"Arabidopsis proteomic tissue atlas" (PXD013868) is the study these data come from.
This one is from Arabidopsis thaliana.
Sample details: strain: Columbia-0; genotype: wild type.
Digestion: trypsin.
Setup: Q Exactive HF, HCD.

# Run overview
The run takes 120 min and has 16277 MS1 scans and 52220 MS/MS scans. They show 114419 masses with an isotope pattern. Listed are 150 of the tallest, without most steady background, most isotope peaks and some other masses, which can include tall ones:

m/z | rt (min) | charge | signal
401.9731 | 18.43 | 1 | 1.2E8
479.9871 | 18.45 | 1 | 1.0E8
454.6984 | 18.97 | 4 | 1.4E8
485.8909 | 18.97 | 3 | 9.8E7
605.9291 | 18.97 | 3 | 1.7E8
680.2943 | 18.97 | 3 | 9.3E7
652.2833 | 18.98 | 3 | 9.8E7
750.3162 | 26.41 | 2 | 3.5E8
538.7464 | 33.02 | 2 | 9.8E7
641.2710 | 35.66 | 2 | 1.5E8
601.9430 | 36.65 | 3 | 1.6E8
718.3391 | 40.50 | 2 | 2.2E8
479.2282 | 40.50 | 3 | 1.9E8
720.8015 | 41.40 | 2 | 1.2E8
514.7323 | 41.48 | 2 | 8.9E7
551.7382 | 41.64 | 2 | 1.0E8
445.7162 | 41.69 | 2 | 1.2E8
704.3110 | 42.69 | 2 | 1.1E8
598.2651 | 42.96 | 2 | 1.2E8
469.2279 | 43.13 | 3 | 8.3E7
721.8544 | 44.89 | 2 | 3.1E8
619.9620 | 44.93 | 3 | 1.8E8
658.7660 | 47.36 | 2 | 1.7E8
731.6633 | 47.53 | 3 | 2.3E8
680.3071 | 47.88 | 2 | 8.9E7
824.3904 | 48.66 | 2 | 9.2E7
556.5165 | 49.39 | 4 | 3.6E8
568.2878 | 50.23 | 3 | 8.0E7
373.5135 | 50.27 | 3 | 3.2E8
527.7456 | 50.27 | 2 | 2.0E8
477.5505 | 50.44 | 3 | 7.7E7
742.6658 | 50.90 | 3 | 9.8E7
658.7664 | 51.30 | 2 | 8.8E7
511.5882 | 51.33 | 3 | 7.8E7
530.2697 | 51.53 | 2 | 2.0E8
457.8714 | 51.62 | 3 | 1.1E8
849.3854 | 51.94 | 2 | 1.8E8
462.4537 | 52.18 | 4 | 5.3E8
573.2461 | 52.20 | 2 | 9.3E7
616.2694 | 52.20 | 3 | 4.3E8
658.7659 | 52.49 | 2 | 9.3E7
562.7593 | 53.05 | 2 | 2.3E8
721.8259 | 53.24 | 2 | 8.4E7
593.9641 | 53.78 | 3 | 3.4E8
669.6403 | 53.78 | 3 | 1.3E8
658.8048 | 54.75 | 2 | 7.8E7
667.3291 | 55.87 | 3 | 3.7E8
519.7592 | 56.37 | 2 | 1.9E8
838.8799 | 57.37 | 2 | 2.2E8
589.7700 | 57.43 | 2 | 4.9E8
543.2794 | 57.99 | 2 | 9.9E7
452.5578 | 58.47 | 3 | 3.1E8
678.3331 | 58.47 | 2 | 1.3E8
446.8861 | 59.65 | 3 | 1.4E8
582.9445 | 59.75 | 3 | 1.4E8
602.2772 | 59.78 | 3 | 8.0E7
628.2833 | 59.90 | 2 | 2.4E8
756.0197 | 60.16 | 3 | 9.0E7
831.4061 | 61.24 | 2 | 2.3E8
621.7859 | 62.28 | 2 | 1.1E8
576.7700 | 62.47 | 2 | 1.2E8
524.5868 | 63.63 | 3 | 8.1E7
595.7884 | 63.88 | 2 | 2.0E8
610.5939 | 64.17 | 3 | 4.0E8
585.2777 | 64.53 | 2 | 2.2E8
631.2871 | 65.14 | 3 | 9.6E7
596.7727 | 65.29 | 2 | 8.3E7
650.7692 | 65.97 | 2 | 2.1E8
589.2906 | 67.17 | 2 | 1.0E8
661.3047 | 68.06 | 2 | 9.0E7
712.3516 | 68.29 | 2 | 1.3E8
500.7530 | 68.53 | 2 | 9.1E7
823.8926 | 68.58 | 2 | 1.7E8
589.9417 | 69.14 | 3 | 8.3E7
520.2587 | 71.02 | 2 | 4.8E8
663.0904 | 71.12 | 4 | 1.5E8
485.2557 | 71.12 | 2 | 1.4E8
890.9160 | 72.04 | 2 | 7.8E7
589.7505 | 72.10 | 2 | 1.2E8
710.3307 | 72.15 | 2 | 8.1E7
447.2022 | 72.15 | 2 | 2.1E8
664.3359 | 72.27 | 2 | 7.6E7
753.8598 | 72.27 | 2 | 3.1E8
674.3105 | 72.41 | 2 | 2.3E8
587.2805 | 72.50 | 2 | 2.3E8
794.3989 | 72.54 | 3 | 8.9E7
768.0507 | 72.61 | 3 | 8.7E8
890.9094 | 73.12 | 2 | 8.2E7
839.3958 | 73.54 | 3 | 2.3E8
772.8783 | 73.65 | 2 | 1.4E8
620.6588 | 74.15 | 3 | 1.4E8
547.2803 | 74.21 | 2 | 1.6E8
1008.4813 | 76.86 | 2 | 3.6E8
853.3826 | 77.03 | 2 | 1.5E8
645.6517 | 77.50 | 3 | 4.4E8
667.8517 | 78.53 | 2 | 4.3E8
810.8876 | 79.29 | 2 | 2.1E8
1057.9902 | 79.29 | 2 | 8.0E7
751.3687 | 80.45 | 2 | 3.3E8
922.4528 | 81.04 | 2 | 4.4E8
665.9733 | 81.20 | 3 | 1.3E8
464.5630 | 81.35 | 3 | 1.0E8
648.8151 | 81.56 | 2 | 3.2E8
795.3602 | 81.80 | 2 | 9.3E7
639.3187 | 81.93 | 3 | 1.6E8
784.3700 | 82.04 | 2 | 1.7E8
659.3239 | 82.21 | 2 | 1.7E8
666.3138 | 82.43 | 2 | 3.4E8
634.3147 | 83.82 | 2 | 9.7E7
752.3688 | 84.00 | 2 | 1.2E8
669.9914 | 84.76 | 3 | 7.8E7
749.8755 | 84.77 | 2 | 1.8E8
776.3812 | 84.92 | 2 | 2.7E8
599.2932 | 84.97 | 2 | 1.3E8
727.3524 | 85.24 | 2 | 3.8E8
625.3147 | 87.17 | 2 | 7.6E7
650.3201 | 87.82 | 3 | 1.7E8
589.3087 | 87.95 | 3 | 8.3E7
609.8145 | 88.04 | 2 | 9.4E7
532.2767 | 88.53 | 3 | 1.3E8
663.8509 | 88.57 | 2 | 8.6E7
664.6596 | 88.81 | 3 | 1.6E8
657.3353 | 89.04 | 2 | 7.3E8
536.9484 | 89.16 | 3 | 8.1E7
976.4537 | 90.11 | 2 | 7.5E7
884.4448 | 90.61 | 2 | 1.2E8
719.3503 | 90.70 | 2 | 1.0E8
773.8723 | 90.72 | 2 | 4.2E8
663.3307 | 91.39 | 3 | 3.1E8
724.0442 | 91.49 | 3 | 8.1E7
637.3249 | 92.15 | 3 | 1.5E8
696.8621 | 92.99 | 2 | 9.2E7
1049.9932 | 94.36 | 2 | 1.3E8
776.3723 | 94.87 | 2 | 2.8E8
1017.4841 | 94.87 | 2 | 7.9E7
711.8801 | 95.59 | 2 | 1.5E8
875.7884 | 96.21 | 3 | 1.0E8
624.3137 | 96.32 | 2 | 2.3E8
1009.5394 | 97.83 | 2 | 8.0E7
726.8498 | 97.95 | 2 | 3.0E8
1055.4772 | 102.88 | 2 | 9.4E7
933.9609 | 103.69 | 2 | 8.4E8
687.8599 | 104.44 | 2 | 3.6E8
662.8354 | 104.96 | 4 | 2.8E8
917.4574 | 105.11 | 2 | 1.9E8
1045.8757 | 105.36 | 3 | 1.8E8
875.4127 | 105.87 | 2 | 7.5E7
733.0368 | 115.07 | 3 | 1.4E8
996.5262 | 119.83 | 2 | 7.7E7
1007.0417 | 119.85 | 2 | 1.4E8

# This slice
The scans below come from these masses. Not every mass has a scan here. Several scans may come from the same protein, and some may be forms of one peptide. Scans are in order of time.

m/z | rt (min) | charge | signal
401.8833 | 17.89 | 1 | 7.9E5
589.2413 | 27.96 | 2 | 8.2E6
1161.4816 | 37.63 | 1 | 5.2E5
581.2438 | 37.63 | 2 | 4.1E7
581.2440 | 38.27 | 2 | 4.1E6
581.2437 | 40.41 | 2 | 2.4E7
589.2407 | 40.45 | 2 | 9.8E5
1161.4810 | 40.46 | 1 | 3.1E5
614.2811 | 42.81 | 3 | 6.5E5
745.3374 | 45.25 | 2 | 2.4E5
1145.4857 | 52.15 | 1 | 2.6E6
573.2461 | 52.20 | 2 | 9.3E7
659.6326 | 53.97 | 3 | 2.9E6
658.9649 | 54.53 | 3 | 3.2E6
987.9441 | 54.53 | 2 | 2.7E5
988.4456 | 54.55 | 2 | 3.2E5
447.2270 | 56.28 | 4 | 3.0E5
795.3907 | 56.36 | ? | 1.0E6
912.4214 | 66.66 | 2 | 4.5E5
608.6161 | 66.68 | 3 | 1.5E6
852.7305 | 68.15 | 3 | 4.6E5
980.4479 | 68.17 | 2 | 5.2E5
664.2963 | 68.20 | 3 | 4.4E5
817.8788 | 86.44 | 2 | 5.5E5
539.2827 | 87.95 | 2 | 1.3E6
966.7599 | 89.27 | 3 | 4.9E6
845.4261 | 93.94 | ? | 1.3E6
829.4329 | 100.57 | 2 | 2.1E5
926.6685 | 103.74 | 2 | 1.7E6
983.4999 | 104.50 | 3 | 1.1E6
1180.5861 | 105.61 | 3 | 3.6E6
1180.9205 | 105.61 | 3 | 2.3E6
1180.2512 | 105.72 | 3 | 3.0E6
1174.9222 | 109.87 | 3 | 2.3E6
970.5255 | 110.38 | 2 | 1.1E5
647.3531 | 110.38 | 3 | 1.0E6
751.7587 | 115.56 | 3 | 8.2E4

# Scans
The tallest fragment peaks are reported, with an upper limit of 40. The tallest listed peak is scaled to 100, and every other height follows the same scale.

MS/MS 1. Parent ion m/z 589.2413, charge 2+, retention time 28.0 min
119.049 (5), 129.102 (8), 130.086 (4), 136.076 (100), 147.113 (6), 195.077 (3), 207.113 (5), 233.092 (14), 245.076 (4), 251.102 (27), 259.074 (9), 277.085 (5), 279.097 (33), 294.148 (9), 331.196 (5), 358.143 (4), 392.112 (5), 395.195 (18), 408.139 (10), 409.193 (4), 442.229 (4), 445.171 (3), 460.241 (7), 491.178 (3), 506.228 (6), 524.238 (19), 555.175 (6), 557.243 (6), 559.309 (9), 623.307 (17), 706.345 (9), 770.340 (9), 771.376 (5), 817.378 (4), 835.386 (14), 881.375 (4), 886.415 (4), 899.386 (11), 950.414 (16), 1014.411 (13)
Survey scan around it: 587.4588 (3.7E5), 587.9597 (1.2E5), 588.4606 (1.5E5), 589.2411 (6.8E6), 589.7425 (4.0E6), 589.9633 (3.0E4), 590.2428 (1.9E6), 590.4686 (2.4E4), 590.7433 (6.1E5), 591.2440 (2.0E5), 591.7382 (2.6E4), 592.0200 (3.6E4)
Proposed peptides:
#1 YDEM(ox)VETM(ox)K - very strong
Protein: 14-3-3-like protein GF14 iota (GRF12, Q9C5W6)
Labelled peaks:
ion	m/z
immonium Y	136.076
b2	279.097
a2	251.102
y4	524.238
y3	395.195
y5	623.307
y8-CH4SO	950.414
y7-CH4SO	835.386
y8	1014.411
y7	899.386
b3	408.139
y2	294.148
y6-CH4SO	706.345
y5-CH4SO	559.309
y6	770.340
internal EM(ox)-H2O	259.074
y1-H2O	129.102
y4-CH4SO	460.241
y1	147.113
b4	555.175
y4-H2O	506.228
p-CH4SO++	557.243
y3-CH4SO	331.196
internal DEM(ox)	392.112
internal EM(ox)	277.085
internal DE	245.076
y1-NH3	130.086
y7-H2O	881.375
b4-CH4SO	491.178

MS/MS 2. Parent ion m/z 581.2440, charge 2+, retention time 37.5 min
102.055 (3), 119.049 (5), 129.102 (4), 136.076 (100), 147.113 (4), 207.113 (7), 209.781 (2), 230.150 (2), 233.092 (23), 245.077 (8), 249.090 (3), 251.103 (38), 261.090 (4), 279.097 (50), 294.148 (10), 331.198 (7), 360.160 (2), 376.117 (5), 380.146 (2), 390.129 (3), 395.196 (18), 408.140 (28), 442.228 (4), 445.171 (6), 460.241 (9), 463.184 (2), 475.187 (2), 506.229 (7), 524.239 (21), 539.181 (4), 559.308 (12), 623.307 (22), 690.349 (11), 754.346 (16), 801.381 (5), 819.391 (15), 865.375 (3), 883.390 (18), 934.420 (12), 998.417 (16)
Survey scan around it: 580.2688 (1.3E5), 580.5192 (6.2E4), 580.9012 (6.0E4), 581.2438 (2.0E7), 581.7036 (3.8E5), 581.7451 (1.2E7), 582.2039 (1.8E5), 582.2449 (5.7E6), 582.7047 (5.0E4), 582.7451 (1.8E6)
Compared with scan 1, the neutral mass is about 15.99 Da lighter. Recurring here: scan 1's b2, b3, y1, y2, y3, y4 and y5. Shifted by that mass: that scan's b4 to 539.181, y6 to 754.346, y7 to 883.390, y8 to 998.417.
Proposed peptides:
#1 YDEMVETM(ox)K - very strong
Protein: 14-3-3-like protein GF14 iota (GRF12, Q9C5W6)
Labelled peaks:
ion	m/z
immonium Y	136.076
b2	279.097
a2	251.103
b3	408.140
y5	623.307
y4	524.239
y3	395.196
y7	883.390
y6	754.346
y8	998.417
y7-CH4SO	819.391
y5-CH4SO	559.308
y8-CH4SO	934.420
y6-CH4SO	690.349
y2	294.148
y4-CH4SO	460.241
internal DE	245.077
y4-H2O	506.229
y3-CH4SO	331.198
internal DEM	376.117
b2-H2O	261.090
y1-H2O	129.102
b4	539.181
y1	147.113
b3-H2O	390.129
y7-H2O	865.375
internal TM(ox)	249.090
immonium E	102.055
a3	380.146
y2-CH4SO	230.150
internal DEMV	475.187
internal EMV	360.160

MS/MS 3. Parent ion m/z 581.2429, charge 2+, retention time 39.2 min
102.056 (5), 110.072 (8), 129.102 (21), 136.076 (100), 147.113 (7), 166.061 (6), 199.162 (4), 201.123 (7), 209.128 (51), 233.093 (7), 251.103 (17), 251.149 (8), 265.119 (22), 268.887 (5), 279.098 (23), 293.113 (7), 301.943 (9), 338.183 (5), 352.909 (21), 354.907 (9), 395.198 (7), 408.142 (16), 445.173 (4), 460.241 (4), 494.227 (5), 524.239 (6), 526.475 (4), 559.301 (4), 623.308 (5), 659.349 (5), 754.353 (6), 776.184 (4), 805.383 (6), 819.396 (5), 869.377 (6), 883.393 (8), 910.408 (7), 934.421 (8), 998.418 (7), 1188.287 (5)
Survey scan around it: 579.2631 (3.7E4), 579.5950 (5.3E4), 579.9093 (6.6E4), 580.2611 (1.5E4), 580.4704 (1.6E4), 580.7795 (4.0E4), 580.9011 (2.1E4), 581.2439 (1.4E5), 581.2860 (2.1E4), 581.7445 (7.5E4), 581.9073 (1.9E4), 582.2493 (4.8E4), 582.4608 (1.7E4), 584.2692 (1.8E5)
Same precursor as scan 2, but 2 min later. Shared peaks include that scan's b3, y1, y3, y4, y5, y6, y7 and y8.
Proposed peptides:
#1 YDEMVETM(ox)K - very strong
Protein: 14-3-3-like protein GF14 iota (GRF12, Q9C5W6)
Labelled peaks:
ion	m/z
immonium Y	136.076
b2	279.098
y1-H2O	129.102
a2	251.103
b3	408.142
y8-CH4SO	934.421
y7	883.393
y8	998.418
y3	395.198
y1	147.113
y4	524.239
y6	754.353
immonium E	102.056
y5	623.308
y7-CH4SO	819.396
y4-CH4SO	460.241

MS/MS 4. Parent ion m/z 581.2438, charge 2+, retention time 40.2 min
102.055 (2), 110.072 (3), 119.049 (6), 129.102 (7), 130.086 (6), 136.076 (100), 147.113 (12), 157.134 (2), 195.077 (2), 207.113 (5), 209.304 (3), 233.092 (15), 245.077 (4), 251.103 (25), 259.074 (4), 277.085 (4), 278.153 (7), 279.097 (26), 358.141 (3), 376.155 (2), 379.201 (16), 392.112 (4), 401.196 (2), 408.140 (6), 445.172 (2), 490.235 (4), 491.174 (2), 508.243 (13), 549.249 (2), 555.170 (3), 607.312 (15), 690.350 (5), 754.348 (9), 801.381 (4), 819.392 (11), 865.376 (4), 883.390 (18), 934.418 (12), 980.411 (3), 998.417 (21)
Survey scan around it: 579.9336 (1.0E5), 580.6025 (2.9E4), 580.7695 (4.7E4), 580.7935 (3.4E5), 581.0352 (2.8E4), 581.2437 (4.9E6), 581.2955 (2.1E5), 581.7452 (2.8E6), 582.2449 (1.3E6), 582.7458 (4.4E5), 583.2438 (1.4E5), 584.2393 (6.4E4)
Same precursor as scan 2, but 3 min later. A modification may sit on another residue here, which would move the fragments between the two sites. Recurring here: scan 2's b2, b3, y1, y6, y7 and y8.
Proposed peptides:
#1 YDEM(ox)VETMK - very strong
Protein: 14-3-3-like protein GF14 iota (GRF12, Q9C5W6)
Labelled peaks:
ion	m/z
immonium Y	136.076
b2	279.097
a2	251.103
y8	998.417
y7	883.390
y3	379.201
y5	607.312
y4	508.243
y8-CH4SO	934.418
y1	147.113
y7-CH4SO	819.392
y6	754.348
y1-H2O	129.102
y2	278.153
b3	408.140
y1-NH3	130.086
y6-CH4SO	690.350
y4-H2O	490.235
internal EM(ox)-H2O	259.074
internal DE	245.077
internal EM(ox)	277.085
internal DEM(ox)	392.112
y7-H2O	865.376
y8-H2O	980.411
b4	555.170
internal EM(ox)V-H2O	358.141
b4-CH4SO	491.174
immonium E	102.055
internal EM(ox)V	376.155

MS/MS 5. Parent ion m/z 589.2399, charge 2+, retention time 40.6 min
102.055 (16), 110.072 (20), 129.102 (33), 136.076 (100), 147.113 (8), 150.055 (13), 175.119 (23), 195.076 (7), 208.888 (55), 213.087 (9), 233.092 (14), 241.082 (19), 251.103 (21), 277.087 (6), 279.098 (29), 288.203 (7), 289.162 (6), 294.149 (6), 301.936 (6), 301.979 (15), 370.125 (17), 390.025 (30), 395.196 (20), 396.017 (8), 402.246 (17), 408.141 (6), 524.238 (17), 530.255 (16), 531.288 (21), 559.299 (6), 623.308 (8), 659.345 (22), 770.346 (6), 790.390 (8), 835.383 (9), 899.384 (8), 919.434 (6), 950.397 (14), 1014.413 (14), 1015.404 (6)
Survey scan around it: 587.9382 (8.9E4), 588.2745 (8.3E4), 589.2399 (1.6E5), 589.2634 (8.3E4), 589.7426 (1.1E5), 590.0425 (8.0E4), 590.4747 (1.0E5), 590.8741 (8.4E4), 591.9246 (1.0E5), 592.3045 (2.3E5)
The same precursor as scan 1, but 13 min later. Shared peaks include that scan's y1, y2, y3, y4, y5, y6, y7 and y8.
Proposed peptides:
#1 YDEM(ox)VETM(ox)K - very strong
Protein: 14-3-3-like protein GF14 iota (GRF12, Q9C5W6)
Labelled peaks:
ion	m/z
immonium Y	136.076
y1-H2O	129.102
b2	279.098
a2	251.103
y3	395.196
y4	524.238
immonium E	102.055
y8	1014.413
y7-CH4SO	835.383
y7	899.384
y5	623.308
y1	147.113
b3	408.141
y2	294.149
y6	770.346

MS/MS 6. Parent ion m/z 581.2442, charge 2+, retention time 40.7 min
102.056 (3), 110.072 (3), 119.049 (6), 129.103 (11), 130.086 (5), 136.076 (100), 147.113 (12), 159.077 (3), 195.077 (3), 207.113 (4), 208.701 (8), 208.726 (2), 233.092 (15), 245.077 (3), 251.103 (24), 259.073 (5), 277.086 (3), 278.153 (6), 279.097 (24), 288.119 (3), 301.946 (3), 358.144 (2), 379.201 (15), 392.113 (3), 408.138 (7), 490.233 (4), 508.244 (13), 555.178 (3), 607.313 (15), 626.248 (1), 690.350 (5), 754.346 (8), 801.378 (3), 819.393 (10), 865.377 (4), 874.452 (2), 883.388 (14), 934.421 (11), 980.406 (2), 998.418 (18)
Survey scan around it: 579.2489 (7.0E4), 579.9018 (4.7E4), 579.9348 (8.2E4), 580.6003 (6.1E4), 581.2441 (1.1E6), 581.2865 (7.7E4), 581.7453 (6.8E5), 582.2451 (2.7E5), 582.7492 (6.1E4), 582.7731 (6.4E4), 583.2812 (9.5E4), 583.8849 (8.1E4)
The same precursor as scan 2, but 3 min later. A modification may sit on another residue here, which would move the fragments between the two sites. Shared peaks include scan 2's b2, b3, y1, y6, y7 and y8.
Proposed peptides:
#1 YDEM(ox)VETMK - very strong
Protein: 14-3-3-like protein GF14 iota (GRF12, Q9C5W6)
Labelled peaks:
ion	m/z
immonium Y	136.076
a2	251.103
b2	279.097
y8	998.418
y3	379.201
y5	607.313
y7	883.388
y4	508.244
y1	147.113
y1-H2O	129.103
y8-CH4SO	934.421
y7-CH4SO	819.393
y6	754.346
b3	408.138
y2	278.153
y1-NH3	130.086
internal EM(ox)-H2O	259.073
y6-CH4SO	690.350
y4-H2O	490.233
y7-H2O	865.377
immonium E	102.056
internal EM(ox)	277.086
b4	555.178
internal DEM(ox)	392.113
internal DE	245.077
y8-H2O	980.406

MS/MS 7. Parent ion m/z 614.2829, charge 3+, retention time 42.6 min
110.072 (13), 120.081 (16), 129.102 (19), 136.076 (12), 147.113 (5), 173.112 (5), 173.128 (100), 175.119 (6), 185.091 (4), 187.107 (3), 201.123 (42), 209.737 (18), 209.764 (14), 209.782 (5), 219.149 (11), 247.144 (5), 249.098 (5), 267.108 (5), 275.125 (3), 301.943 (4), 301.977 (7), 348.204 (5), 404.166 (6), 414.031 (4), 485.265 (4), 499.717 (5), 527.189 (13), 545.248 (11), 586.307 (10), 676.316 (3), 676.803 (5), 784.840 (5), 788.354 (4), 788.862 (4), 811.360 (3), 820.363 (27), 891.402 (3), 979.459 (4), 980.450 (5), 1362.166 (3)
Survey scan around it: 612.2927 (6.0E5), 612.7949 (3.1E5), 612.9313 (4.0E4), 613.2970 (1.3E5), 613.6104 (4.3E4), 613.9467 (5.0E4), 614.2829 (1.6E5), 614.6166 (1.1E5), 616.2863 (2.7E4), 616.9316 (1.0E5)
Proposed peptides:
#1 SIASEM(ox)EGKTEEEVER with an M+1 precursor - moderate
Protein: ISWI chromatin-remodeling complex ATPase CHR17 (CHR17, F4JY24) (or a close relative), if the peptide is right
Labelled peaks:
ion	m/z
a2	173.128
b2	201.123
y14++	820.363
y1	175.119
y11++	676.803
y13++	784.840
y14-CH4SO++ 13C	788.862
y14-CH4SO++	788.354
y7	891.402
y14-H2O++	811.360

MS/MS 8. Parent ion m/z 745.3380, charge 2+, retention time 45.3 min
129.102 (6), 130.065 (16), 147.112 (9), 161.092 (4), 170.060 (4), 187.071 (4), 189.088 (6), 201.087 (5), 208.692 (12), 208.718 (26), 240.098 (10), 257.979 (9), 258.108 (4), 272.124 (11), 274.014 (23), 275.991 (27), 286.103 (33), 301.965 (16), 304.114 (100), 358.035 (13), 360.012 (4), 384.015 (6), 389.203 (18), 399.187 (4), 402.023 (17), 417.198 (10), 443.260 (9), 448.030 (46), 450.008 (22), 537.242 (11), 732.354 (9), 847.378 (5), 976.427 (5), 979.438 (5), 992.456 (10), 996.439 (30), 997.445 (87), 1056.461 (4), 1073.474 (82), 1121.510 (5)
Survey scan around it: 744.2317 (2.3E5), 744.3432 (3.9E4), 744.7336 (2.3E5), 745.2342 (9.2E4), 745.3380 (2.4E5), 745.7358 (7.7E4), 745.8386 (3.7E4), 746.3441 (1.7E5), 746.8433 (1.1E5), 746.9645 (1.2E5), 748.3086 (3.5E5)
Proposed peptides:
#1 TSDLPEDGGEDNIK - very strong
Protein: 14-3-3-like protein GF14 iota (GRF12, Q9C5W6)
Labelled peaks:
ion	m/z
b3	304.114
y10	1073.474
b3-H2O	286.103
a4	389.203
y10++	537.242
b4	417.198
y1	147.112
y7	732.354
y1-H2O	129.102
b2	189.088
y9	976.427
y8	847.378
b4-H2O	399.187
a2	161.092
y10-NH3	1056.461

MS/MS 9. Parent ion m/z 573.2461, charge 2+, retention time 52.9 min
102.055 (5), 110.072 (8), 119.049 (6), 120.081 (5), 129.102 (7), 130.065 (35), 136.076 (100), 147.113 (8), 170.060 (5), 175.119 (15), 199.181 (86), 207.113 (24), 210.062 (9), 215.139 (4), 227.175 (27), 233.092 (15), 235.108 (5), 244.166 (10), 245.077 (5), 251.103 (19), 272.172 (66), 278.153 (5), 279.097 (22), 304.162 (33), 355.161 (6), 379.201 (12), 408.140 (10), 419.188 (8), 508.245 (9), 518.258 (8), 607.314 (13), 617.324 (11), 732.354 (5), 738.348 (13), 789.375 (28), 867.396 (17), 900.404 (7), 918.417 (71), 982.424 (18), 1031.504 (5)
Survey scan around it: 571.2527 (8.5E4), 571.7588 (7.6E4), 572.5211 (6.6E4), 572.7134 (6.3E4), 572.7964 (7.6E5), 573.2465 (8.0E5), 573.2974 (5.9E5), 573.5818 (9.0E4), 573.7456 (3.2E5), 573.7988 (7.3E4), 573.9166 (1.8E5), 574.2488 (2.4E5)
Compared with scan 3, the neutral mass is about 15.99 Da lighter. The peaks in common include scan 3's b2, b3 and y1. Shifted by that mass: scan 3's y3 to 379.201, y4 to 508.245, y5 to 607.314, y6 to 738.348, y7 to 867.396.
Proposed peptides:
#1 YDEMVETMK - very strong
Protein: 14-3-3-like protein GF14 iota (GRF12, Q9C5W6)
Labelled peaks:
ion	m/z
immonium Y	136.076
y5++	304.162
b2	279.097
a2	251.103
y8	982.424
y7	867.396
y5	607.314
y6	738.348
y3	379.201
b3	408.140
y4	508.245
y1	147.113
y1-H2O	129.102
y2	278.153
immonium E	102.055
Probably mixed in: LIEGDVVDER, charge 2, m/z 572.80; its peaks: y1 175.119, b2 227.175, y3 419.188, y4 518.258, y5 617.324, y6 732.354, y7 789.375, y8 918.417, y9 1031.504

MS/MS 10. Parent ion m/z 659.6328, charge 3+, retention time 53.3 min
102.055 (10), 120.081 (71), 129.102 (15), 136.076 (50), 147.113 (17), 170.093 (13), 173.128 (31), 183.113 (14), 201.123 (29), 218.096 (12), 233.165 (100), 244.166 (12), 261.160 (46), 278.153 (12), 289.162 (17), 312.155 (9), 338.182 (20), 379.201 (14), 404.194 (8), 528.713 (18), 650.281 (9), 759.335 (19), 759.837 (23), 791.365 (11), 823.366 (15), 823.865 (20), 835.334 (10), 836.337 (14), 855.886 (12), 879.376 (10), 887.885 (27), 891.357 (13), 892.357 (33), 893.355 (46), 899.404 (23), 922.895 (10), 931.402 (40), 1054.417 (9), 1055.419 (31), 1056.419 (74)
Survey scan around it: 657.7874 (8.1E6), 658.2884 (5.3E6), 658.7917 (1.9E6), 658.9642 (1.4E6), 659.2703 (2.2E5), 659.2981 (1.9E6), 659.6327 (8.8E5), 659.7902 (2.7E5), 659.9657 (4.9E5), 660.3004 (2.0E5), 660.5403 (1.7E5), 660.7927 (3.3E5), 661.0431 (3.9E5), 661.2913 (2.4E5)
Proposed peptides:
#1 LSEQAERYDEM(ox)VETMK with an M+2 precursor - strong
Protein: 14-3-3-like protein GF14 iota (GRF12, Q9C5W6)
Labelled peaks:
ion	m/z
immonium Y	136.076
y15++	931.402
a2	173.128
b2	201.123
y14++	887.885
y15-CH4SO++	899.404
y12++ 13C	759.837
y13++ 13C	823.865
y12++	759.335
y1	147.113
y13++	823.366
y1-H2O	129.102
y3	379.201
b2-H2O	183.113
y2	278.153
y14-CH4SO++	855.886
y13-CH4SO++	791.365
y15-NH3++	922.895
immonium E	102.055
y14-NH3++	879.376
b3-H2O	312.155

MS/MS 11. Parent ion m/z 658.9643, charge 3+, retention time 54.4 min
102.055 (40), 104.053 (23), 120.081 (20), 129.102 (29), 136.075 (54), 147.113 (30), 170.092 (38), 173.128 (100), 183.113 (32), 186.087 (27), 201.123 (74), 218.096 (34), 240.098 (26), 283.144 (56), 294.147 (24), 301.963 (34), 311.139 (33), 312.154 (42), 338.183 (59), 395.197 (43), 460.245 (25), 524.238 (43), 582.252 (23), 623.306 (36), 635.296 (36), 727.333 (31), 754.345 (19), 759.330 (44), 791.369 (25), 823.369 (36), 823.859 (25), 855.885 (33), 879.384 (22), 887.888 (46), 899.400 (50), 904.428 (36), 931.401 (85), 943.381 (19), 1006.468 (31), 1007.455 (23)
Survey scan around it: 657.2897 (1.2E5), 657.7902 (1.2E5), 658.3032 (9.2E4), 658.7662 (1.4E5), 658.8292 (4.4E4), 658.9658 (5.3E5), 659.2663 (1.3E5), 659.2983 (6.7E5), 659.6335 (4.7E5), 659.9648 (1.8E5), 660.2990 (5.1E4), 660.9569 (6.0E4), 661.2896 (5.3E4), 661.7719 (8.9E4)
Against scan 1, the neutral mass is about 797.40 Da heavier. The peaks in common include scan 1's y1, y2, y3, y4 and y5.
Proposed peptides:
#1 LSEQAERYDEMVETM(ox)K - very strong
Protein: 14-3-3-like protein GF14 iota (GRF12, Q9C5W6)
Labelled peaks:
ion	m/z
a2	173.128
y15++	931.401
b2	201.123
immonium Y	136.075
y15-CH4SO++	899.400
y14++	887.888
y12++	759.330
y4	524.238
y3	395.197
y5++	312.154
immonium E	102.055
y13++	823.369
y5	623.306
y14-CH4SO++	855.885
b2-H2O	183.113
y12-CH4SO++	727.333
y1	147.113
y1-H2O	129.102
y13-CH4SO++	791.369
y2	294.147
immonium M	104.053
y6	754.345

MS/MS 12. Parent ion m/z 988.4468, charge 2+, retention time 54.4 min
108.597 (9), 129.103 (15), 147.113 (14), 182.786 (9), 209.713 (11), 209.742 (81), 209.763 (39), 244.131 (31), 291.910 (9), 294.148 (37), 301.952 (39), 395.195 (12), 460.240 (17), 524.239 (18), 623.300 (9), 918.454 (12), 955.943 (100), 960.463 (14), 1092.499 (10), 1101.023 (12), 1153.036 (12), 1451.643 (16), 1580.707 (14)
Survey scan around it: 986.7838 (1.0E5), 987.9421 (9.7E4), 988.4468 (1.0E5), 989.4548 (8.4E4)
Proposed peptides:
#1 LSEQAERYDEMVETM(ox)K with an M+1 precursor - strong
Protein: 14-3-3-like protein GF14 iota (GRF12, Q9C5W6)
Labelled peaks:
ion	m/z
p-CH4SO++	955.943
y2	294.148
y4	524.239
y4-CH4SO	460.240
b12	1451.643
y1-H2O	129.103
y1	147.113
b13	1580.707
y3	395.195
b9	1092.499
y5	623.300

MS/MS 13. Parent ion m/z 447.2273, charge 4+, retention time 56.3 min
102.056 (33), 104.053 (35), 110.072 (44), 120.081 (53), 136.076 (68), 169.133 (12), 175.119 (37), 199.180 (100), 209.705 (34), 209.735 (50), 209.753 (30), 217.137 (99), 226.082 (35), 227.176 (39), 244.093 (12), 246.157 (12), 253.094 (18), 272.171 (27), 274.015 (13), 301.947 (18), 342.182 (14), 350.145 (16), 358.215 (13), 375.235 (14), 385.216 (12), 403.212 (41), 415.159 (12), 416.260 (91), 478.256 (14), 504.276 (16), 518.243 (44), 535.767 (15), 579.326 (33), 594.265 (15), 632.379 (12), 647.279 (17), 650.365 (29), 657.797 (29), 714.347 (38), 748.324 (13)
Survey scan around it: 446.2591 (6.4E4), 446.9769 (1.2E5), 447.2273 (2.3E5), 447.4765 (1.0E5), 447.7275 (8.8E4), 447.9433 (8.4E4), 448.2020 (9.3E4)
Proposed peptides:
#1 LIMLDEDGEHKESIR with an M+1 precursor - very strong
Protein: Selenoprotein F (AXX17_At1g05200, A0A178W3Q1)
Labelled peaks:
ion	m/z
a2	199.180
immonium H	110.072
b2	227.176
y12++	714.347
y1	175.119
immonium M	104.053
immonium E	102.056
y11++	657.797
y4	504.276
y9++	535.767
y3	375.235
y8++	478.256
b3	358.215
y6++	385.216
y5	632.379

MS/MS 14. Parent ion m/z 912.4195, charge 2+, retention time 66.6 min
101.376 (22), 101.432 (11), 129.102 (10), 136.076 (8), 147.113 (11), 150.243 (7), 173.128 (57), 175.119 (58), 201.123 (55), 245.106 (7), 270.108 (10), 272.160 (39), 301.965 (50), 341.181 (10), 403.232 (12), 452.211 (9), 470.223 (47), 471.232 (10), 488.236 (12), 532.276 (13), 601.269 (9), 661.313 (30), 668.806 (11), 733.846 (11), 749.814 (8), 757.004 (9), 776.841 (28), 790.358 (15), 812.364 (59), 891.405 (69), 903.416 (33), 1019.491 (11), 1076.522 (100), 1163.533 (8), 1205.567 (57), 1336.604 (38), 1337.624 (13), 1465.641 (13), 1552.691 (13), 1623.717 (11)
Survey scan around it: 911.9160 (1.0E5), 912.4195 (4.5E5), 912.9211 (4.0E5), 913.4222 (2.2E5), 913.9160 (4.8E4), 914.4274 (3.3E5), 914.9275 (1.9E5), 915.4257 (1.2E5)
Proposed peptides:
#1 SIASEMEGKTEEEVER - very strong
Protein: ISWI chromatin-remodeling complex ATPase CHR17 (CHR17, F4JY24) (or a close relative)
Labelled peaks:
ion	m/z
y9	1076.522
y7	891.405
y14++	812.364
y1	175.119
a2	173.128
y10	1205.567
b2	201.123
b5-H2O	470.223
b3	272.160
y11	1336.604
p-H2O++	903.416
y5	661.313
y13++	776.841
y6	790.358
y4	532.276
y12	1465.641
y13	1552.691
y3	403.232
b5	488.236
y14	1623.717
y8	1019.491
y11++	668.806
b4-H2O	341.181
b6-H2O	601.269
b11	1163.533

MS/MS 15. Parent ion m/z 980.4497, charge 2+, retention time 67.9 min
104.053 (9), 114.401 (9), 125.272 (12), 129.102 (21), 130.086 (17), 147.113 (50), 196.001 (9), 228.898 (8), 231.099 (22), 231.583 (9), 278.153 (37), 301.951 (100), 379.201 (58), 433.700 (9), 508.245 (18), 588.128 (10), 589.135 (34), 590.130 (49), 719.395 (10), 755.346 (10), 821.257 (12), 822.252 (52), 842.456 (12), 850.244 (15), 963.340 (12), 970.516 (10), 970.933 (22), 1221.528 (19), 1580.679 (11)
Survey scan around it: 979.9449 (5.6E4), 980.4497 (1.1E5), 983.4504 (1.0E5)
Proposed peptides:
#1 LSEQAERYDEMVETMK with an M+1 precursor - strong
Protein: 14-3-3-like protein GF14 iota (GRF12, Q9C5W6)
Labelled peaks:
ion	m/z
y3	379.201
y1	147.113
y2	278.153
p-H2O++	970.933
y1-H2O	129.102
b10	1221.528
y4	508.245
y1-NH3	130.086
b13	1580.679
immonium M	104.053

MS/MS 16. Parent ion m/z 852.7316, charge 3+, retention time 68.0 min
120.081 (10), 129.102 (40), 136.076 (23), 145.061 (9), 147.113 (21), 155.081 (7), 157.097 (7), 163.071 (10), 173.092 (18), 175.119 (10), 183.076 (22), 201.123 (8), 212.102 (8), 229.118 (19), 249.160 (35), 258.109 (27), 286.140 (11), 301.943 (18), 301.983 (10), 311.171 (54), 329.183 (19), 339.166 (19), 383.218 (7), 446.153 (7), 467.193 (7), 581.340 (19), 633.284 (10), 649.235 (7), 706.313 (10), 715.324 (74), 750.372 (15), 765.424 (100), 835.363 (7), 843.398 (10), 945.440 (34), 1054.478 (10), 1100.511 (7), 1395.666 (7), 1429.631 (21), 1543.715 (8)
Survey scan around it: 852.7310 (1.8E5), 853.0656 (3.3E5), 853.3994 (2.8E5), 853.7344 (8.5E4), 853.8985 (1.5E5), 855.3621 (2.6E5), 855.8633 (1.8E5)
Proposed peptides:
#1 EAGVSDGDAVIM(ox)SDADEIPSPHTVK - strong
Protein: Beta-1,4-N-acetylglucosaminyltransferase family protein (At2g13290, Q9SKF0)
Labelled peaks:
ion	m/z
y7	765.424
y1-H2O	129.102
b3	258.109
b2-H2O	183.076
y1	147.113
b4-H2O	339.166
y5	581.340
a2	173.092
internal DAV	286.140
y21++	1100.511
y13	1395.666
y7++	383.218

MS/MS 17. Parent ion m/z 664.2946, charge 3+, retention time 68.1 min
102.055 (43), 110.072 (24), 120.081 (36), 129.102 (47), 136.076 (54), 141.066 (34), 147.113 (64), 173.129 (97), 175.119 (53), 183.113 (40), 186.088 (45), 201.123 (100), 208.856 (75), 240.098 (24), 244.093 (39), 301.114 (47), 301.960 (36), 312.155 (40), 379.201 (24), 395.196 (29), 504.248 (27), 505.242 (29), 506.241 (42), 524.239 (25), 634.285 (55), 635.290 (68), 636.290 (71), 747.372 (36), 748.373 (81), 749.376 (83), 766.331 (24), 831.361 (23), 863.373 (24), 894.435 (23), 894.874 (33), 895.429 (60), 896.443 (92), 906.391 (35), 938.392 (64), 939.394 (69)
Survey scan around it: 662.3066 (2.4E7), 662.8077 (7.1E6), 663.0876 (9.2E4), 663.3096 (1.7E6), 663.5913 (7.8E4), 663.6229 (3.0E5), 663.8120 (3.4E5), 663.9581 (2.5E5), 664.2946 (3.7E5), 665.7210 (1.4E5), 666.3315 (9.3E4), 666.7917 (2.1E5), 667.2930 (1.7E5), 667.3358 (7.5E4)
Against scan 11, the neutral mass is about 15.99 Da heavier. Recurring here: scan 11's b2, y1, y3, y4 and y5++. Moved by the same mass, divided by the ion's charge: that scan's y13++ to 831.361, y15++ to 939.394.
Proposed peptides:
#1 LSEQAERYDEM(ox)VETM(ox)K - strong
Protein: 14-3-3-like protein GF14 iota (GRF12, Q9C5W6)
Labelled peaks:
ion	m/z
b2	201.123
a2	173.129
y15++	939.394
y1	147.113
immonium Y	136.076
y1-H2O	129.102
immonium E	102.055
b2-H2O	183.113
y5++	312.155
y3	395.196
y4	524.239
y13++	831.361

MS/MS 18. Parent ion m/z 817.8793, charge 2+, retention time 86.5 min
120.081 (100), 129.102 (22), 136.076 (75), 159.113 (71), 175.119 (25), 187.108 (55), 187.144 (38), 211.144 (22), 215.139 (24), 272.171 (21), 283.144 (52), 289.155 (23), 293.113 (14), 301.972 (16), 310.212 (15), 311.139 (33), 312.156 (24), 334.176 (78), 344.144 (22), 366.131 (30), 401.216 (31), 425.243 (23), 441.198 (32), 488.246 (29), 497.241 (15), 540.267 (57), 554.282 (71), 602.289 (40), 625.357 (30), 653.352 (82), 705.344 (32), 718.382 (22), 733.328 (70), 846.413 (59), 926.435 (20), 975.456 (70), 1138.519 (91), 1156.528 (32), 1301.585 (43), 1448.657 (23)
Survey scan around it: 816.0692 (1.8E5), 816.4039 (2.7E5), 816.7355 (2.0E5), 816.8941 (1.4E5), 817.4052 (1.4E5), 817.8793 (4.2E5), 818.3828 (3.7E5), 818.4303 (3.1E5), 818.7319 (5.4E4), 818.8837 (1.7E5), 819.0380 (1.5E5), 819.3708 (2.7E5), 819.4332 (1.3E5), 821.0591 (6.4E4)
Proposed peptides:
#1 SVFYYEIMNSPER - very strong
Protein: 14-3-3-like protein GF14 iota (GRF12, Q9C5W6)
Labelled peaks:
ion	m/z
immonium F	120.081
y9	1138.519
b3	334.176
immonium Y	136.076
a2	159.113
y8	975.456
y6	733.328
y7	846.413
b2	187.108
internal FY-CO	283.144
y10	1301.585
y5	602.289
internal FY	311.139
y3	401.216
y4	488.246
y1	175.119
y11	1448.657
b4	497.241
internal YE	293.113

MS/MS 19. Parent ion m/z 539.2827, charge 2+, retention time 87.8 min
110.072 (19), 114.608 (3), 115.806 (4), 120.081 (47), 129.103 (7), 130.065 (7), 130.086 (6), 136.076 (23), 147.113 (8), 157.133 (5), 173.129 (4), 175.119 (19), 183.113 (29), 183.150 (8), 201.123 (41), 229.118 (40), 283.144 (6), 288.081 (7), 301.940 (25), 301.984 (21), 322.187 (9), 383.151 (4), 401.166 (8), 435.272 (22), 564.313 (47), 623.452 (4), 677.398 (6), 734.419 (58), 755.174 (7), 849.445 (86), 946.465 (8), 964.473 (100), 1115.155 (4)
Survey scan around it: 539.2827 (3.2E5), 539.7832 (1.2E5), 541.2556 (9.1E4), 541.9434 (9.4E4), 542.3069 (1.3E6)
Proposed peptides:
#1 IDDGLELFR - very strong
Protein: Pentatricopeptide repeat-containing protein At1g12775, mitochondrial (At1g12775, Q9LPX2) (or a close relative)
Labelled peaks:
ion	m/z
y8	964.473
y7	849.445
y6	734.419
y4	564.313
immonium F	120.081
a2	201.123
b2	229.118
y3	435.272
y1	175.119
y2	322.187
b4	401.166
y8-H2O	946.465
internal DDG	288.081
y5	677.398
b4-H2O	383.151

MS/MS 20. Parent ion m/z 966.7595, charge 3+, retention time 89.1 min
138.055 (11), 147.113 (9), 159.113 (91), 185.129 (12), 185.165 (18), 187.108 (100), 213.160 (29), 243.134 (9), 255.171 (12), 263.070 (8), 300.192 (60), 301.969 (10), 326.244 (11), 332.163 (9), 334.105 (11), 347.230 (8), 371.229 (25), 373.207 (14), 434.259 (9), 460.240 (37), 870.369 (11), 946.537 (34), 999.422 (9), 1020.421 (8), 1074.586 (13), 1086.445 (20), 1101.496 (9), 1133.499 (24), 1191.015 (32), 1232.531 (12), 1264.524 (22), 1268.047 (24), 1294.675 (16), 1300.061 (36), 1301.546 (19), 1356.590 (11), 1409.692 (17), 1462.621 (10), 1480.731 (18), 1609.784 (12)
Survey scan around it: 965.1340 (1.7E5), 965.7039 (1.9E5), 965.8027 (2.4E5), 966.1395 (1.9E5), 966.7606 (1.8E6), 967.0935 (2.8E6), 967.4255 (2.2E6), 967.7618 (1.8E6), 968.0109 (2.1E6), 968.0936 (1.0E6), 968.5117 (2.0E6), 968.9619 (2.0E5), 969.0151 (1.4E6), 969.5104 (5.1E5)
Proposed peptides:
#1 SVIAM(ox)DGGLFEHYTQFSEC(cam)M(ox)ESSLK - very strong
Protein: Hexokinase-1 (HXK1, Q42525)
Labelled peaks:
ion	m/z
b2	187.108
a2	159.113
b3	300.192
y22++	1300.061
y20++	1191.015
internal VI	213.160
b4	371.229
y19++	1133.499
y22-CH4SO++	1268.047
y21++	1264.524
y9	1086.445
internal VI-CO	185.165
y21-CH4SO++	1232.531
internal IA	185.129
internal AM(ox)D	334.105
y7	870.369
y23++	1356.590
y12	1462.621
y8	999.422
y1	147.113
internal IAM(ox)	332.163
y4	434.259
y19-CH4SO++	1101.496
internal M(ox)D	263.070
y3	347.230

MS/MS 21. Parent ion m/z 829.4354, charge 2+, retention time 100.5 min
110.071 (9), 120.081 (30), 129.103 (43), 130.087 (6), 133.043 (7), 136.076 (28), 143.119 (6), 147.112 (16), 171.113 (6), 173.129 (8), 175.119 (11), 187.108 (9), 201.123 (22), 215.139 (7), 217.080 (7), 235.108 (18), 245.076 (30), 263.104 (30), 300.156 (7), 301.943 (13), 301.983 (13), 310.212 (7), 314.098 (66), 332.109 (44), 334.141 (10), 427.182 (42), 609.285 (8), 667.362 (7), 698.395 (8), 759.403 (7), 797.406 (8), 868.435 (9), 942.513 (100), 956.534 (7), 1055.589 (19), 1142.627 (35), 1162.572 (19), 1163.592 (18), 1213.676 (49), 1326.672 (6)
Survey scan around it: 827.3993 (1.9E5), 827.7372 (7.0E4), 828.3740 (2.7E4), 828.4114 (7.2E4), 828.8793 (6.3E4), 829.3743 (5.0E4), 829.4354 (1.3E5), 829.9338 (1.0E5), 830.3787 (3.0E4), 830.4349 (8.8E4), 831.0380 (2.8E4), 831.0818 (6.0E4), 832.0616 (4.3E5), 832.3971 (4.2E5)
Proposed peptides:
#1 DESIASLPVDELIEK - strong
Protein: ATPase 9, plasma membrane-type (AHA9, Q42556)
Labelled peaks:
ion	m/z
y8	942.513
b3-H2O	314.098
y11	1213.676
b3	332.109
y1-H2O	129.103
b4-H2O	427.182
y10	1142.627
b2	245.076
internal SI	201.123
y9	1055.589
y1	147.112
y13-H2O++	698.395
internal SI-CO	173.129
a2	217.080
internal LPV	310.212
internal PVDELI	667.362
y1-NH3	130.087

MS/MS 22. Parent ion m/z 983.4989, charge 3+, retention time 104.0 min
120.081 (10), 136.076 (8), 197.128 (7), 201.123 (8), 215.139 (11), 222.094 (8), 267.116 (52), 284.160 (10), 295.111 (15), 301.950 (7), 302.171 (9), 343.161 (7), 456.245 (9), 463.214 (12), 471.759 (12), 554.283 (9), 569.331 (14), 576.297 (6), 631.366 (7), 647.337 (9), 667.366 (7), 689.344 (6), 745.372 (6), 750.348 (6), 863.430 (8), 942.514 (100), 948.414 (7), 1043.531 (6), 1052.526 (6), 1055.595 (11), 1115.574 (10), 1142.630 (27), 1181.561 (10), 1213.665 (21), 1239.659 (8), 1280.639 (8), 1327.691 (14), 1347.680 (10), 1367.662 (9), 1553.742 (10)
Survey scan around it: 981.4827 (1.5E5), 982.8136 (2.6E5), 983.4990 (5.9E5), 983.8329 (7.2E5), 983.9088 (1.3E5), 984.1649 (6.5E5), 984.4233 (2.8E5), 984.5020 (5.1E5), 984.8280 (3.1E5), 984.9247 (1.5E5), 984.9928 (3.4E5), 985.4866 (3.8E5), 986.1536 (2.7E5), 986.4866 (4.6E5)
Compared with scan 21, this peptide measures about 1290.62 Da heavier. Shared peaks include scan 21's y8, y9, y10 and y11.
Proposed peptides:
#1 MYPSSALLGQDKDESIASLPVDELIEK - strong
Protein: ATPase 9, plasma membrane-type (AHA9, Q42556)
Labelled peaks:
ion	m/z
y8	942.514
a2	267.116
y10	1142.630
y11	1213.665
b2	295.111
internal PSSALL	569.331
y25++	1327.691
y8++	471.759
y9	1055.595
internal PVDEL	554.283
internal PSSAL	456.245
immonium Y	136.076
internal SI	201.123
b8	863.430
internal PV	197.128
internal PSSA	343.161
internal PVDELI	667.366
y5	631.366
b7	750.348
b20++	1052.526
y19++	1043.531

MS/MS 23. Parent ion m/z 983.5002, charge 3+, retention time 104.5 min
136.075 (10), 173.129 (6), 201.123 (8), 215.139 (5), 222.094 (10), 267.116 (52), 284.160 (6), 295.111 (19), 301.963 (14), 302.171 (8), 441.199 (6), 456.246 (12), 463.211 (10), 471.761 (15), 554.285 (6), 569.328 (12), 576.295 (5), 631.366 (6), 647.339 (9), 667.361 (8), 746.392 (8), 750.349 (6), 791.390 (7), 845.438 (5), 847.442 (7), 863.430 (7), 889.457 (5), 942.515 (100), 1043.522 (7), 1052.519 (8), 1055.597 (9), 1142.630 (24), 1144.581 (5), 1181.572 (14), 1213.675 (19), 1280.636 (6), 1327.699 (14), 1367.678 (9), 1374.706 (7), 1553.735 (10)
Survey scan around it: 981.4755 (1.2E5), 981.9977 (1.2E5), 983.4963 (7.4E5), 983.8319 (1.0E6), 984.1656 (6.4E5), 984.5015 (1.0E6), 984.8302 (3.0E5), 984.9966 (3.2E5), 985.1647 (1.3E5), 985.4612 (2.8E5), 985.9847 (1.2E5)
The same precursor as scan 22. The peaks in common include that scan's y5, y8, y8++, y9, y10, y11, y19++ and y25++.
Proposed peptides:
#1 MYPSSALLGQDKDESIASLPVDELIEK - strong
Protein: ATPase 9, plasma membrane-type (AHA9, Q42556)
Labelled peaks:
ion	m/z
y8	942.515
a2	267.116
y10	1142.630
b2	295.111
y11	1213.675
y8++	471.761
y25++	1327.699
internal PSSALL	569.328
internal PSSAL	456.246
immonium Y	136.075
y9	1055.597
y6	746.392
internal PVDELI	667.361
b20++	1052.519
internal SI	201.123
b8	863.430
y19++	1043.522
internal PVDEL	554.285
y5	631.366
b7	750.349
internal SI-CO	173.129
internal PVDE	441.199
b24++	1280.636

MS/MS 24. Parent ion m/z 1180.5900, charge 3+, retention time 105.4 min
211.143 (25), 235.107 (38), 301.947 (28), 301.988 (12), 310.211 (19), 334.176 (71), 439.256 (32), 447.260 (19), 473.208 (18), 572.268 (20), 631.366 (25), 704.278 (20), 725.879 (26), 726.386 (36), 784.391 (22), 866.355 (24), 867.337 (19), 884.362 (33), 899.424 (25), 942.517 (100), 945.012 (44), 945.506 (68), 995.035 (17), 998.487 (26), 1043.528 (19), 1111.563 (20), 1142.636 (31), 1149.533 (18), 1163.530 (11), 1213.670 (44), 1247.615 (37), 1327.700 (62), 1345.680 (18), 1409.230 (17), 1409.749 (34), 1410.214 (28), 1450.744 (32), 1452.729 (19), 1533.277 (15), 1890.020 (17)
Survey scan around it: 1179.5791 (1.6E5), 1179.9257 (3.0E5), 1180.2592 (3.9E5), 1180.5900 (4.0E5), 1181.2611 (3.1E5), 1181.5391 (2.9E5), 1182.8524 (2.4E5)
Proposed peptides:
#1 LGMGTNM(ox)YPSSALLGQDKDESIASLPVDELIEK with an M+2 precursor - very weak
#2 LGM(ox)GTNMYPSSALLGQDKDESIASLPVDELIEK with an M+2 precursor - very weak
The site of the modification is ambiguous.
Protein: ATPase 9, plasma membrane-type (AHA9, Q42556), if the peptide is right
Labelled peaks, assuming the first:
ion	m/z
y8	942.517
y25++	1327.700
y11	1213.670
b8	884.362
y10	1142.636
y5	631.366
b8-H2O	866.355
b7-NH3	704.278
b8-NH3	867.337
y19++	1043.528
internal LPV	310.211
y26++	1409.230

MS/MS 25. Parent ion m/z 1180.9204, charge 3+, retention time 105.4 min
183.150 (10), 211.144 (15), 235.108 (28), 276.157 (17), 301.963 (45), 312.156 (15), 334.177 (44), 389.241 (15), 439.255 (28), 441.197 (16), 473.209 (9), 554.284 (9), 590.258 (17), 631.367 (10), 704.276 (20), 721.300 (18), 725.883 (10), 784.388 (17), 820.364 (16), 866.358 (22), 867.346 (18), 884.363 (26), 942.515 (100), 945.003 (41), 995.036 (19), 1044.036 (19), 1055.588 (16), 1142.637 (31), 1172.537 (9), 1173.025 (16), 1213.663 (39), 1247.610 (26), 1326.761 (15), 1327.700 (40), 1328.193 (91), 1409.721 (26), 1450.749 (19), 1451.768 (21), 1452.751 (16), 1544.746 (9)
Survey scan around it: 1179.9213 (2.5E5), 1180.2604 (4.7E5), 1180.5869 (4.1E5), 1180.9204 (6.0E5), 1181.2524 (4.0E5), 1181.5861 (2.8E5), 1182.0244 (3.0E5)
Proposed peptides:
#1 LGM(ox)GTNMYPSSALLGQDKDESIASLPVDELIEK with an M+3 precursor - weak
#2 LGM(ox)GTNMYPSSALLGQ(deam)DKDESIASLPVDELIEK with an M+2 precursor - very weak
#3 LGMGTNM(ox)YPSSALLGQDKDESIASLPVDELIEK with an M+3 precursor - very weak
Protein: ATPase 9, plasma membrane-type (AHA9, Q42556)
Labelled peaks, assuming the first:
ion	m/z
y8	942.515
y25++ 13C	1328.193
y25++	1327.700
y11	1213.663
y10	1142.637
b8	884.363
b8-H2O	866.358
b7-NH3	704.276
b7	721.300
b8-NH3	867.346
b6	590.258
y2	276.157
b8-CH4SO	820.364
y9	1055.588
internal PVDE	441.197
internal LP	211.144
internal PVD	312.156
y12	1326.761
y3	389.241
y5	631.367
internal LP-CO	183.150
internal PVDEL	554.284

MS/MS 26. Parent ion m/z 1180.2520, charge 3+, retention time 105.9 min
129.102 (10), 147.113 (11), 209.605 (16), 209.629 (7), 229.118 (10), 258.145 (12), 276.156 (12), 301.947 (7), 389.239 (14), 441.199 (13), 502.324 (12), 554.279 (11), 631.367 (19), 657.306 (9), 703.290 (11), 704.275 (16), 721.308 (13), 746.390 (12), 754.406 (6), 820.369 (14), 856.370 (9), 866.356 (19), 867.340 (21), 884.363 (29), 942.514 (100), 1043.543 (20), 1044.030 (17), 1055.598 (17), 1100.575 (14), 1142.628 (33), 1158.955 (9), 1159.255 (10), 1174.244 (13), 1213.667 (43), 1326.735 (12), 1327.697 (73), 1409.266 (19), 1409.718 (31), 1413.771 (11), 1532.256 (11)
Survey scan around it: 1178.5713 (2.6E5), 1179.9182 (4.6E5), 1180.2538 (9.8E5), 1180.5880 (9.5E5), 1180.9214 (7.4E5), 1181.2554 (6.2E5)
Proposed peptides:
#1 LGM(ox)GTNMYPSSALLGQDKDESIASLPVDELIEK with an M+1 precursor - weak
#2 LGMGTNM(ox)YPSSALLGQDKDESIASLPVDELIEK with an M+1 precursor - weak
The site of the modification is ambiguous.
Protein: ATPase 9, plasma membrane-type (AHA9, Q42556)
Labelled peaks, assuming the first:
ion	m/z
y8	942.514
y25++	1327.697
y11	1213.667
y10	1142.628
b8	884.363
b8-NH3	867.340
y19++	1043.543
b8-H2O	866.356
y5	631.367
y9	1055.598
b7-NH3	704.275
b8-CH4SO	820.369
y3	389.239
b7	721.308
p-NH3+++	1174.244
internal PVDE	441.199
y12	1326.735
y6	746.390
y4	502.324
y2-H2O	258.145
y2	276.156
y1	147.113
internal PVDEL	554.279
b7-H2O	703.290
y13	1413.771
y1-H2O	129.102
b7-CH4SO	657.306
a8	856.370

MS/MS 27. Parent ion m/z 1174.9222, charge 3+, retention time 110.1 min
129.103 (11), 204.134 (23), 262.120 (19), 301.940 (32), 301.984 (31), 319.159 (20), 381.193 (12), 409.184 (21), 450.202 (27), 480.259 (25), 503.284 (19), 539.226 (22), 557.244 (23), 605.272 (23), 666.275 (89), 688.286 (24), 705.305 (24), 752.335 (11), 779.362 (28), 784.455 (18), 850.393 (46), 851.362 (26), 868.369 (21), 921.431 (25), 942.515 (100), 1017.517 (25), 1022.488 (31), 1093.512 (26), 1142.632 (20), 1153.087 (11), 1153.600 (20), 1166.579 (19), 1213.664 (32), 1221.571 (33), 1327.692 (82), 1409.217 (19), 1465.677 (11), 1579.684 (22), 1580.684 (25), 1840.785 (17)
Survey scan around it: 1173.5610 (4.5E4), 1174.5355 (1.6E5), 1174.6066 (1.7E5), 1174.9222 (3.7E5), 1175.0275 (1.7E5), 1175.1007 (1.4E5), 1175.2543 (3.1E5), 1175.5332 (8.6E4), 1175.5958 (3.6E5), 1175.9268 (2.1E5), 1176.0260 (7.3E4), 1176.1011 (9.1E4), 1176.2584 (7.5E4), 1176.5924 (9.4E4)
Proposed peptides:
#1 LGMGTNMYPSSALLGQDKDESIASLPVDELIEK with an M+1 precursor - weak
Protein: ATPase 9, plasma membrane-type (AHA9, Q42556), if the peptide is right
Labelled peaks:
ion	m/z
y8	942.515
y25++	1327.692
y11	1213.664
b7	705.305
b6-NH3	557.244
b8	868.369
y10	1142.632
y26++	1409.217
y1-H2O	129.103

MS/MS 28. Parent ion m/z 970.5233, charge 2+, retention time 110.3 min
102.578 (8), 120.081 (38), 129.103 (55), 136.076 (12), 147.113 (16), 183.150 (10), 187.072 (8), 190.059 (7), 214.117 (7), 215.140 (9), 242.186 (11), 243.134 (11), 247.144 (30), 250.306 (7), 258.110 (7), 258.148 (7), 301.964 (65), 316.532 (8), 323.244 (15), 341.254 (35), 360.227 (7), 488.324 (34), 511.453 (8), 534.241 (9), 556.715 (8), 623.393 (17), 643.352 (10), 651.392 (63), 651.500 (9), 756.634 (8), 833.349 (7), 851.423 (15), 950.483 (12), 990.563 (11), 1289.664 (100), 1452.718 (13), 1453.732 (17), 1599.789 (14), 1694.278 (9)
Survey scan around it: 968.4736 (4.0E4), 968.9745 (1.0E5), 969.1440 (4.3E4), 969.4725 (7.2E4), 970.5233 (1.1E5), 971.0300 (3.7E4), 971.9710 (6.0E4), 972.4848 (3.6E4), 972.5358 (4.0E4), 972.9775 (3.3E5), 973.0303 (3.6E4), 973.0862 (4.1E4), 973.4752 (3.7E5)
Proposed peptides:
#1 KLVFYPEIVGFIEEEK - very strong
Protein: Selenoprotein F (AXX17_At1g05200, A0A178W3Q1)
Labelled peaks:
ion	m/z
y11	1289.664
b5	651.392
y1-H2O	129.103
immonium F	120.081
b3	341.254
b4	488.324
internal VF	247.144
y12 13C	1453.732
a5	623.393
y1	147.113
b3-H2O	323.244
y7	851.423
y13	1599.789
y12	1452.718
immonium Y	136.076
y8	950.483
internal EI	243.134
b8	990.563
b2	242.186
internal EI-CO	215.140
y4	534.241
y2-H2O	258.148
internal LVF	360.227

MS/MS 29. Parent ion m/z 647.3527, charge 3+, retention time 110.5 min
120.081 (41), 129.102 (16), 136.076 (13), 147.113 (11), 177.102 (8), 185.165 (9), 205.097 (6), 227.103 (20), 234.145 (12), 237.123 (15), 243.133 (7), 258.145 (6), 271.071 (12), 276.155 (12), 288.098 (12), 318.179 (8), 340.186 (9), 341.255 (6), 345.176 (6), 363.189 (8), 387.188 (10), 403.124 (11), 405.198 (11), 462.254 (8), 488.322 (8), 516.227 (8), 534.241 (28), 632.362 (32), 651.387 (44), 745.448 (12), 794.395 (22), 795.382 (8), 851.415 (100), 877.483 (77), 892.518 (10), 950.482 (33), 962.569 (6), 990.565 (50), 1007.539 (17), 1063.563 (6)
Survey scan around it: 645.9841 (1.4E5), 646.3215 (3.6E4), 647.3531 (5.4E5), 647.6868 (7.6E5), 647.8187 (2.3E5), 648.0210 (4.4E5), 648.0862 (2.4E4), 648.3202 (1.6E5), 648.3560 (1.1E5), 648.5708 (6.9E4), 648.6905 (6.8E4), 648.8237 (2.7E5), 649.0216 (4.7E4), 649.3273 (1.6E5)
The same neutral mass as scan 28, in a different charge state and at about the same time. Recurring here: scan 28's b3, b4, b5, b8, y1, y4, y7 and y8.
Proposed peptides:
#1 KLVFYPEIVGFIEEEK - very strong
Protein: Selenoprotein F (AXX17_At1g05200, A0A178W3Q1)
Labelled peaks:
ion	m/z
y7	851.415
b7	877.483
b8	990.565
b5	651.387
immonium F	120.081
y8	950.482
y4	534.241
y6	794.395
internal PE	227.103
y1-H2O	129.102
immonium Y	136.076
y2	276.155
y3	405.198
y1	147.113
y3-H2O	387.188
internal PEI	340.186
y4-H2O	516.227
internal GF-CO	177.102
internal GFI	318.179
b4	488.322
internal EI	243.133
a8	962.569
internal GF	205.097
b3	341.255
y9	1063.563
y2-H2O	258.145

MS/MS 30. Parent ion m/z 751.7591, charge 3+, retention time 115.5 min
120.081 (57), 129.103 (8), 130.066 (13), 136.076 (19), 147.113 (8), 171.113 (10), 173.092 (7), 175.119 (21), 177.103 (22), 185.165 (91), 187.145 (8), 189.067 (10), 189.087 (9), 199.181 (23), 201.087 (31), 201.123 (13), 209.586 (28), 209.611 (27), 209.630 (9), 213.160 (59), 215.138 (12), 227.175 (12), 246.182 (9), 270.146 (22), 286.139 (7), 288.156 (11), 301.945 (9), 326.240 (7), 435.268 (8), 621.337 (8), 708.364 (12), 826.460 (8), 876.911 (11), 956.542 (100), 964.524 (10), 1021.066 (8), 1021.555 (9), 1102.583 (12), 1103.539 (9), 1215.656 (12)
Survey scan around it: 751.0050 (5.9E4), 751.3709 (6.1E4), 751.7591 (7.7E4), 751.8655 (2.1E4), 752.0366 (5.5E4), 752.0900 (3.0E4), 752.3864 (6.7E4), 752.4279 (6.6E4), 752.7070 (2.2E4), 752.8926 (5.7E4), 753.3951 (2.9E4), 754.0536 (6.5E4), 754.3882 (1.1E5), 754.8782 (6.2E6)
Proposed peptides:
#1 VIIEEELLVIGVEDVNKDVK - strong
Protein: Protein PHOX3 (PHOX3, F4K487)
Labelled peaks:
ion	m/z
a2	185.165
b2	213.160
y10	1102.583
y11	1215.656
y17++	964.524
y2	246.182
b7	826.460
y1	147.113
y1-H2O	129.103
y18++	1021.066
internal GVE	286.139
b3	326.240

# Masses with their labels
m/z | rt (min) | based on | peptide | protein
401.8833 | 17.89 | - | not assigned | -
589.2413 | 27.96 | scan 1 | YDEM(ox)VETM(ox)K | GRF12
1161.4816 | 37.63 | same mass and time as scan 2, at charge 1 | YDEMVETM(ox)K | GRF12
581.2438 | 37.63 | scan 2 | YDEMVETM(ox)K | GRF12
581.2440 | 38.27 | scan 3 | YDEMVETM(ox)K | GRF12
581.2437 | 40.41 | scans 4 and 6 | YDEM(ox)VETMK | GRF12
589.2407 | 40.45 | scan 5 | YDEM(ox)VETM(ox)K | GRF12
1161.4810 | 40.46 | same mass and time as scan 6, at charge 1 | YDEM(ox)VETMK | GRF12
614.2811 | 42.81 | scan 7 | SIASEM(ox)EGKTEEEVER with an M+1 precursor (uncertain) | CHR17 (or a close relative), if the peptide is right
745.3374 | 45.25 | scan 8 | TSDLPEDGGEDNIK | GRF12
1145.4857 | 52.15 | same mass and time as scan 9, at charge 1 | YDEMVETMK | GRF12
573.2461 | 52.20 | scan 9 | YDEMVETMK | GRF12
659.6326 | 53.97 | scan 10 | LSEQAERYDEM(ox)VETMK with an M+2 precursor | GRF12
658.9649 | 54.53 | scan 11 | LSEQAERYDEMVETM(ox)K | GRF12
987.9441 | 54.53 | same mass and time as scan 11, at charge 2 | LSEQAERYDEMVETM(ox)K | GRF12
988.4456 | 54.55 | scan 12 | LSEQAERYDEMVETM(ox)K with an M+1 precursor | GRF12
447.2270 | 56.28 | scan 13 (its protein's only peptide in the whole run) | LIMLDEDGEHKESIR with an M+1 precursor | Selenoprotein F (A0A178W3Q1) (rests on one peptide)
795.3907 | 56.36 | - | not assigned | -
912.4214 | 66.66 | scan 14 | SIASEMEGKTEEEVER | CHR17 (or a close relative)
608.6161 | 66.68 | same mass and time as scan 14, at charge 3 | SIASEMEGKTEEEVER | CHR17 (or a close relative)
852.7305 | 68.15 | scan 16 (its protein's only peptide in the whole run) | EAGVSDGDAVIM(ox)SDADEIPSPHTVK | Beta-1,4-N-acetylglucosaminyltransferase family protein (Q9SKF0) (rests on one peptide)
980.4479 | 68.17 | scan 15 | LSEQAERYDEMVETMK with an M+1 precursor | GRF12
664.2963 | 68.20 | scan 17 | LSEQAERYDEM(ox)VETM(ox)K | GRF12
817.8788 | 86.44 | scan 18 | SVFYYEIMNSPER | GRF12
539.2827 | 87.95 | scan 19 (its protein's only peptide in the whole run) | IDDGLELFR | At1g12775 (or a close relative) (rests on one peptide)
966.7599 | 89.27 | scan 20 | SVIAM(ox)DGGLFEHYTQFSEC(cam)M(ox)ESSLK | HXK1
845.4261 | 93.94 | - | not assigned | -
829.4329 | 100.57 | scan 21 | DESIASLPVDELIEK | AHA9
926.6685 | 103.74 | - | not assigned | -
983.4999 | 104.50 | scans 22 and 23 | MYPSSALLGQDKDESIASLPVDELIEK | AHA9
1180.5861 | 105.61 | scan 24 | LGMGTNM(ox)YPSSALLGQDKDESIASLPVDELIEK with an M+2 precursor (only a guess) | AHA9, if the peptide is right
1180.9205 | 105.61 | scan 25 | LGM(ox)GTNMYPSSALLGQDKDESIASLPVDELIEK with an M+3 precursor (modification uncertain) | AHA9
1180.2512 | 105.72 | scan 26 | LGM(ox)GTNMYPSSALLGQDKDESIASLPVDELIEK with an M+1 precursor (site uncertain) | AHA9
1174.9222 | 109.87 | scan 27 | LGMGTNMYPSSALLGQDKDESIASLPVDELIEK with an M+1 precursor (uncertain) | AHA9, if the peptide is right
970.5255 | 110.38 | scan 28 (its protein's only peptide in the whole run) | KLVFYPEIVGFIEEEK | Selenoprotein F (A0A178W3Q1) (rests on one peptide)
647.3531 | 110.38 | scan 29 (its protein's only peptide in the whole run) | KLVFYPEIVGFIEEEK | Selenoprotein F (A0A178W3Q1) (rests on one peptide)
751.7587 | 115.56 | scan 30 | VIIEEELLVIGVEDVNKDVK | PHOX3

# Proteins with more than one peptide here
- Scans 1, 2, 3, 4, 5, 6, 8, 9, 10, 11, 12, 15, 17 and 18: 4 peptides of 14-3-3-like protein GF14 iota (GRF12, Q9C5W6). These scans cover residues 19-34, 184-196 and 238-251 of its 268 residues.
- Scans 13, 28 and 29: 2 peptides of Selenoprotein F (AXX17_At1g05200, A0A178W3Q1). These scans cover residues 93-108 and 126-140 of its 163 residues.
- Scans 21, 22, 23, 25 and 26: 3 peptides of ATPase 9, plasma membrane-type (AHA9, Q42556). These scans cover residues 530-562 of its 954 residues. Scans 24 and 27 may belong here too.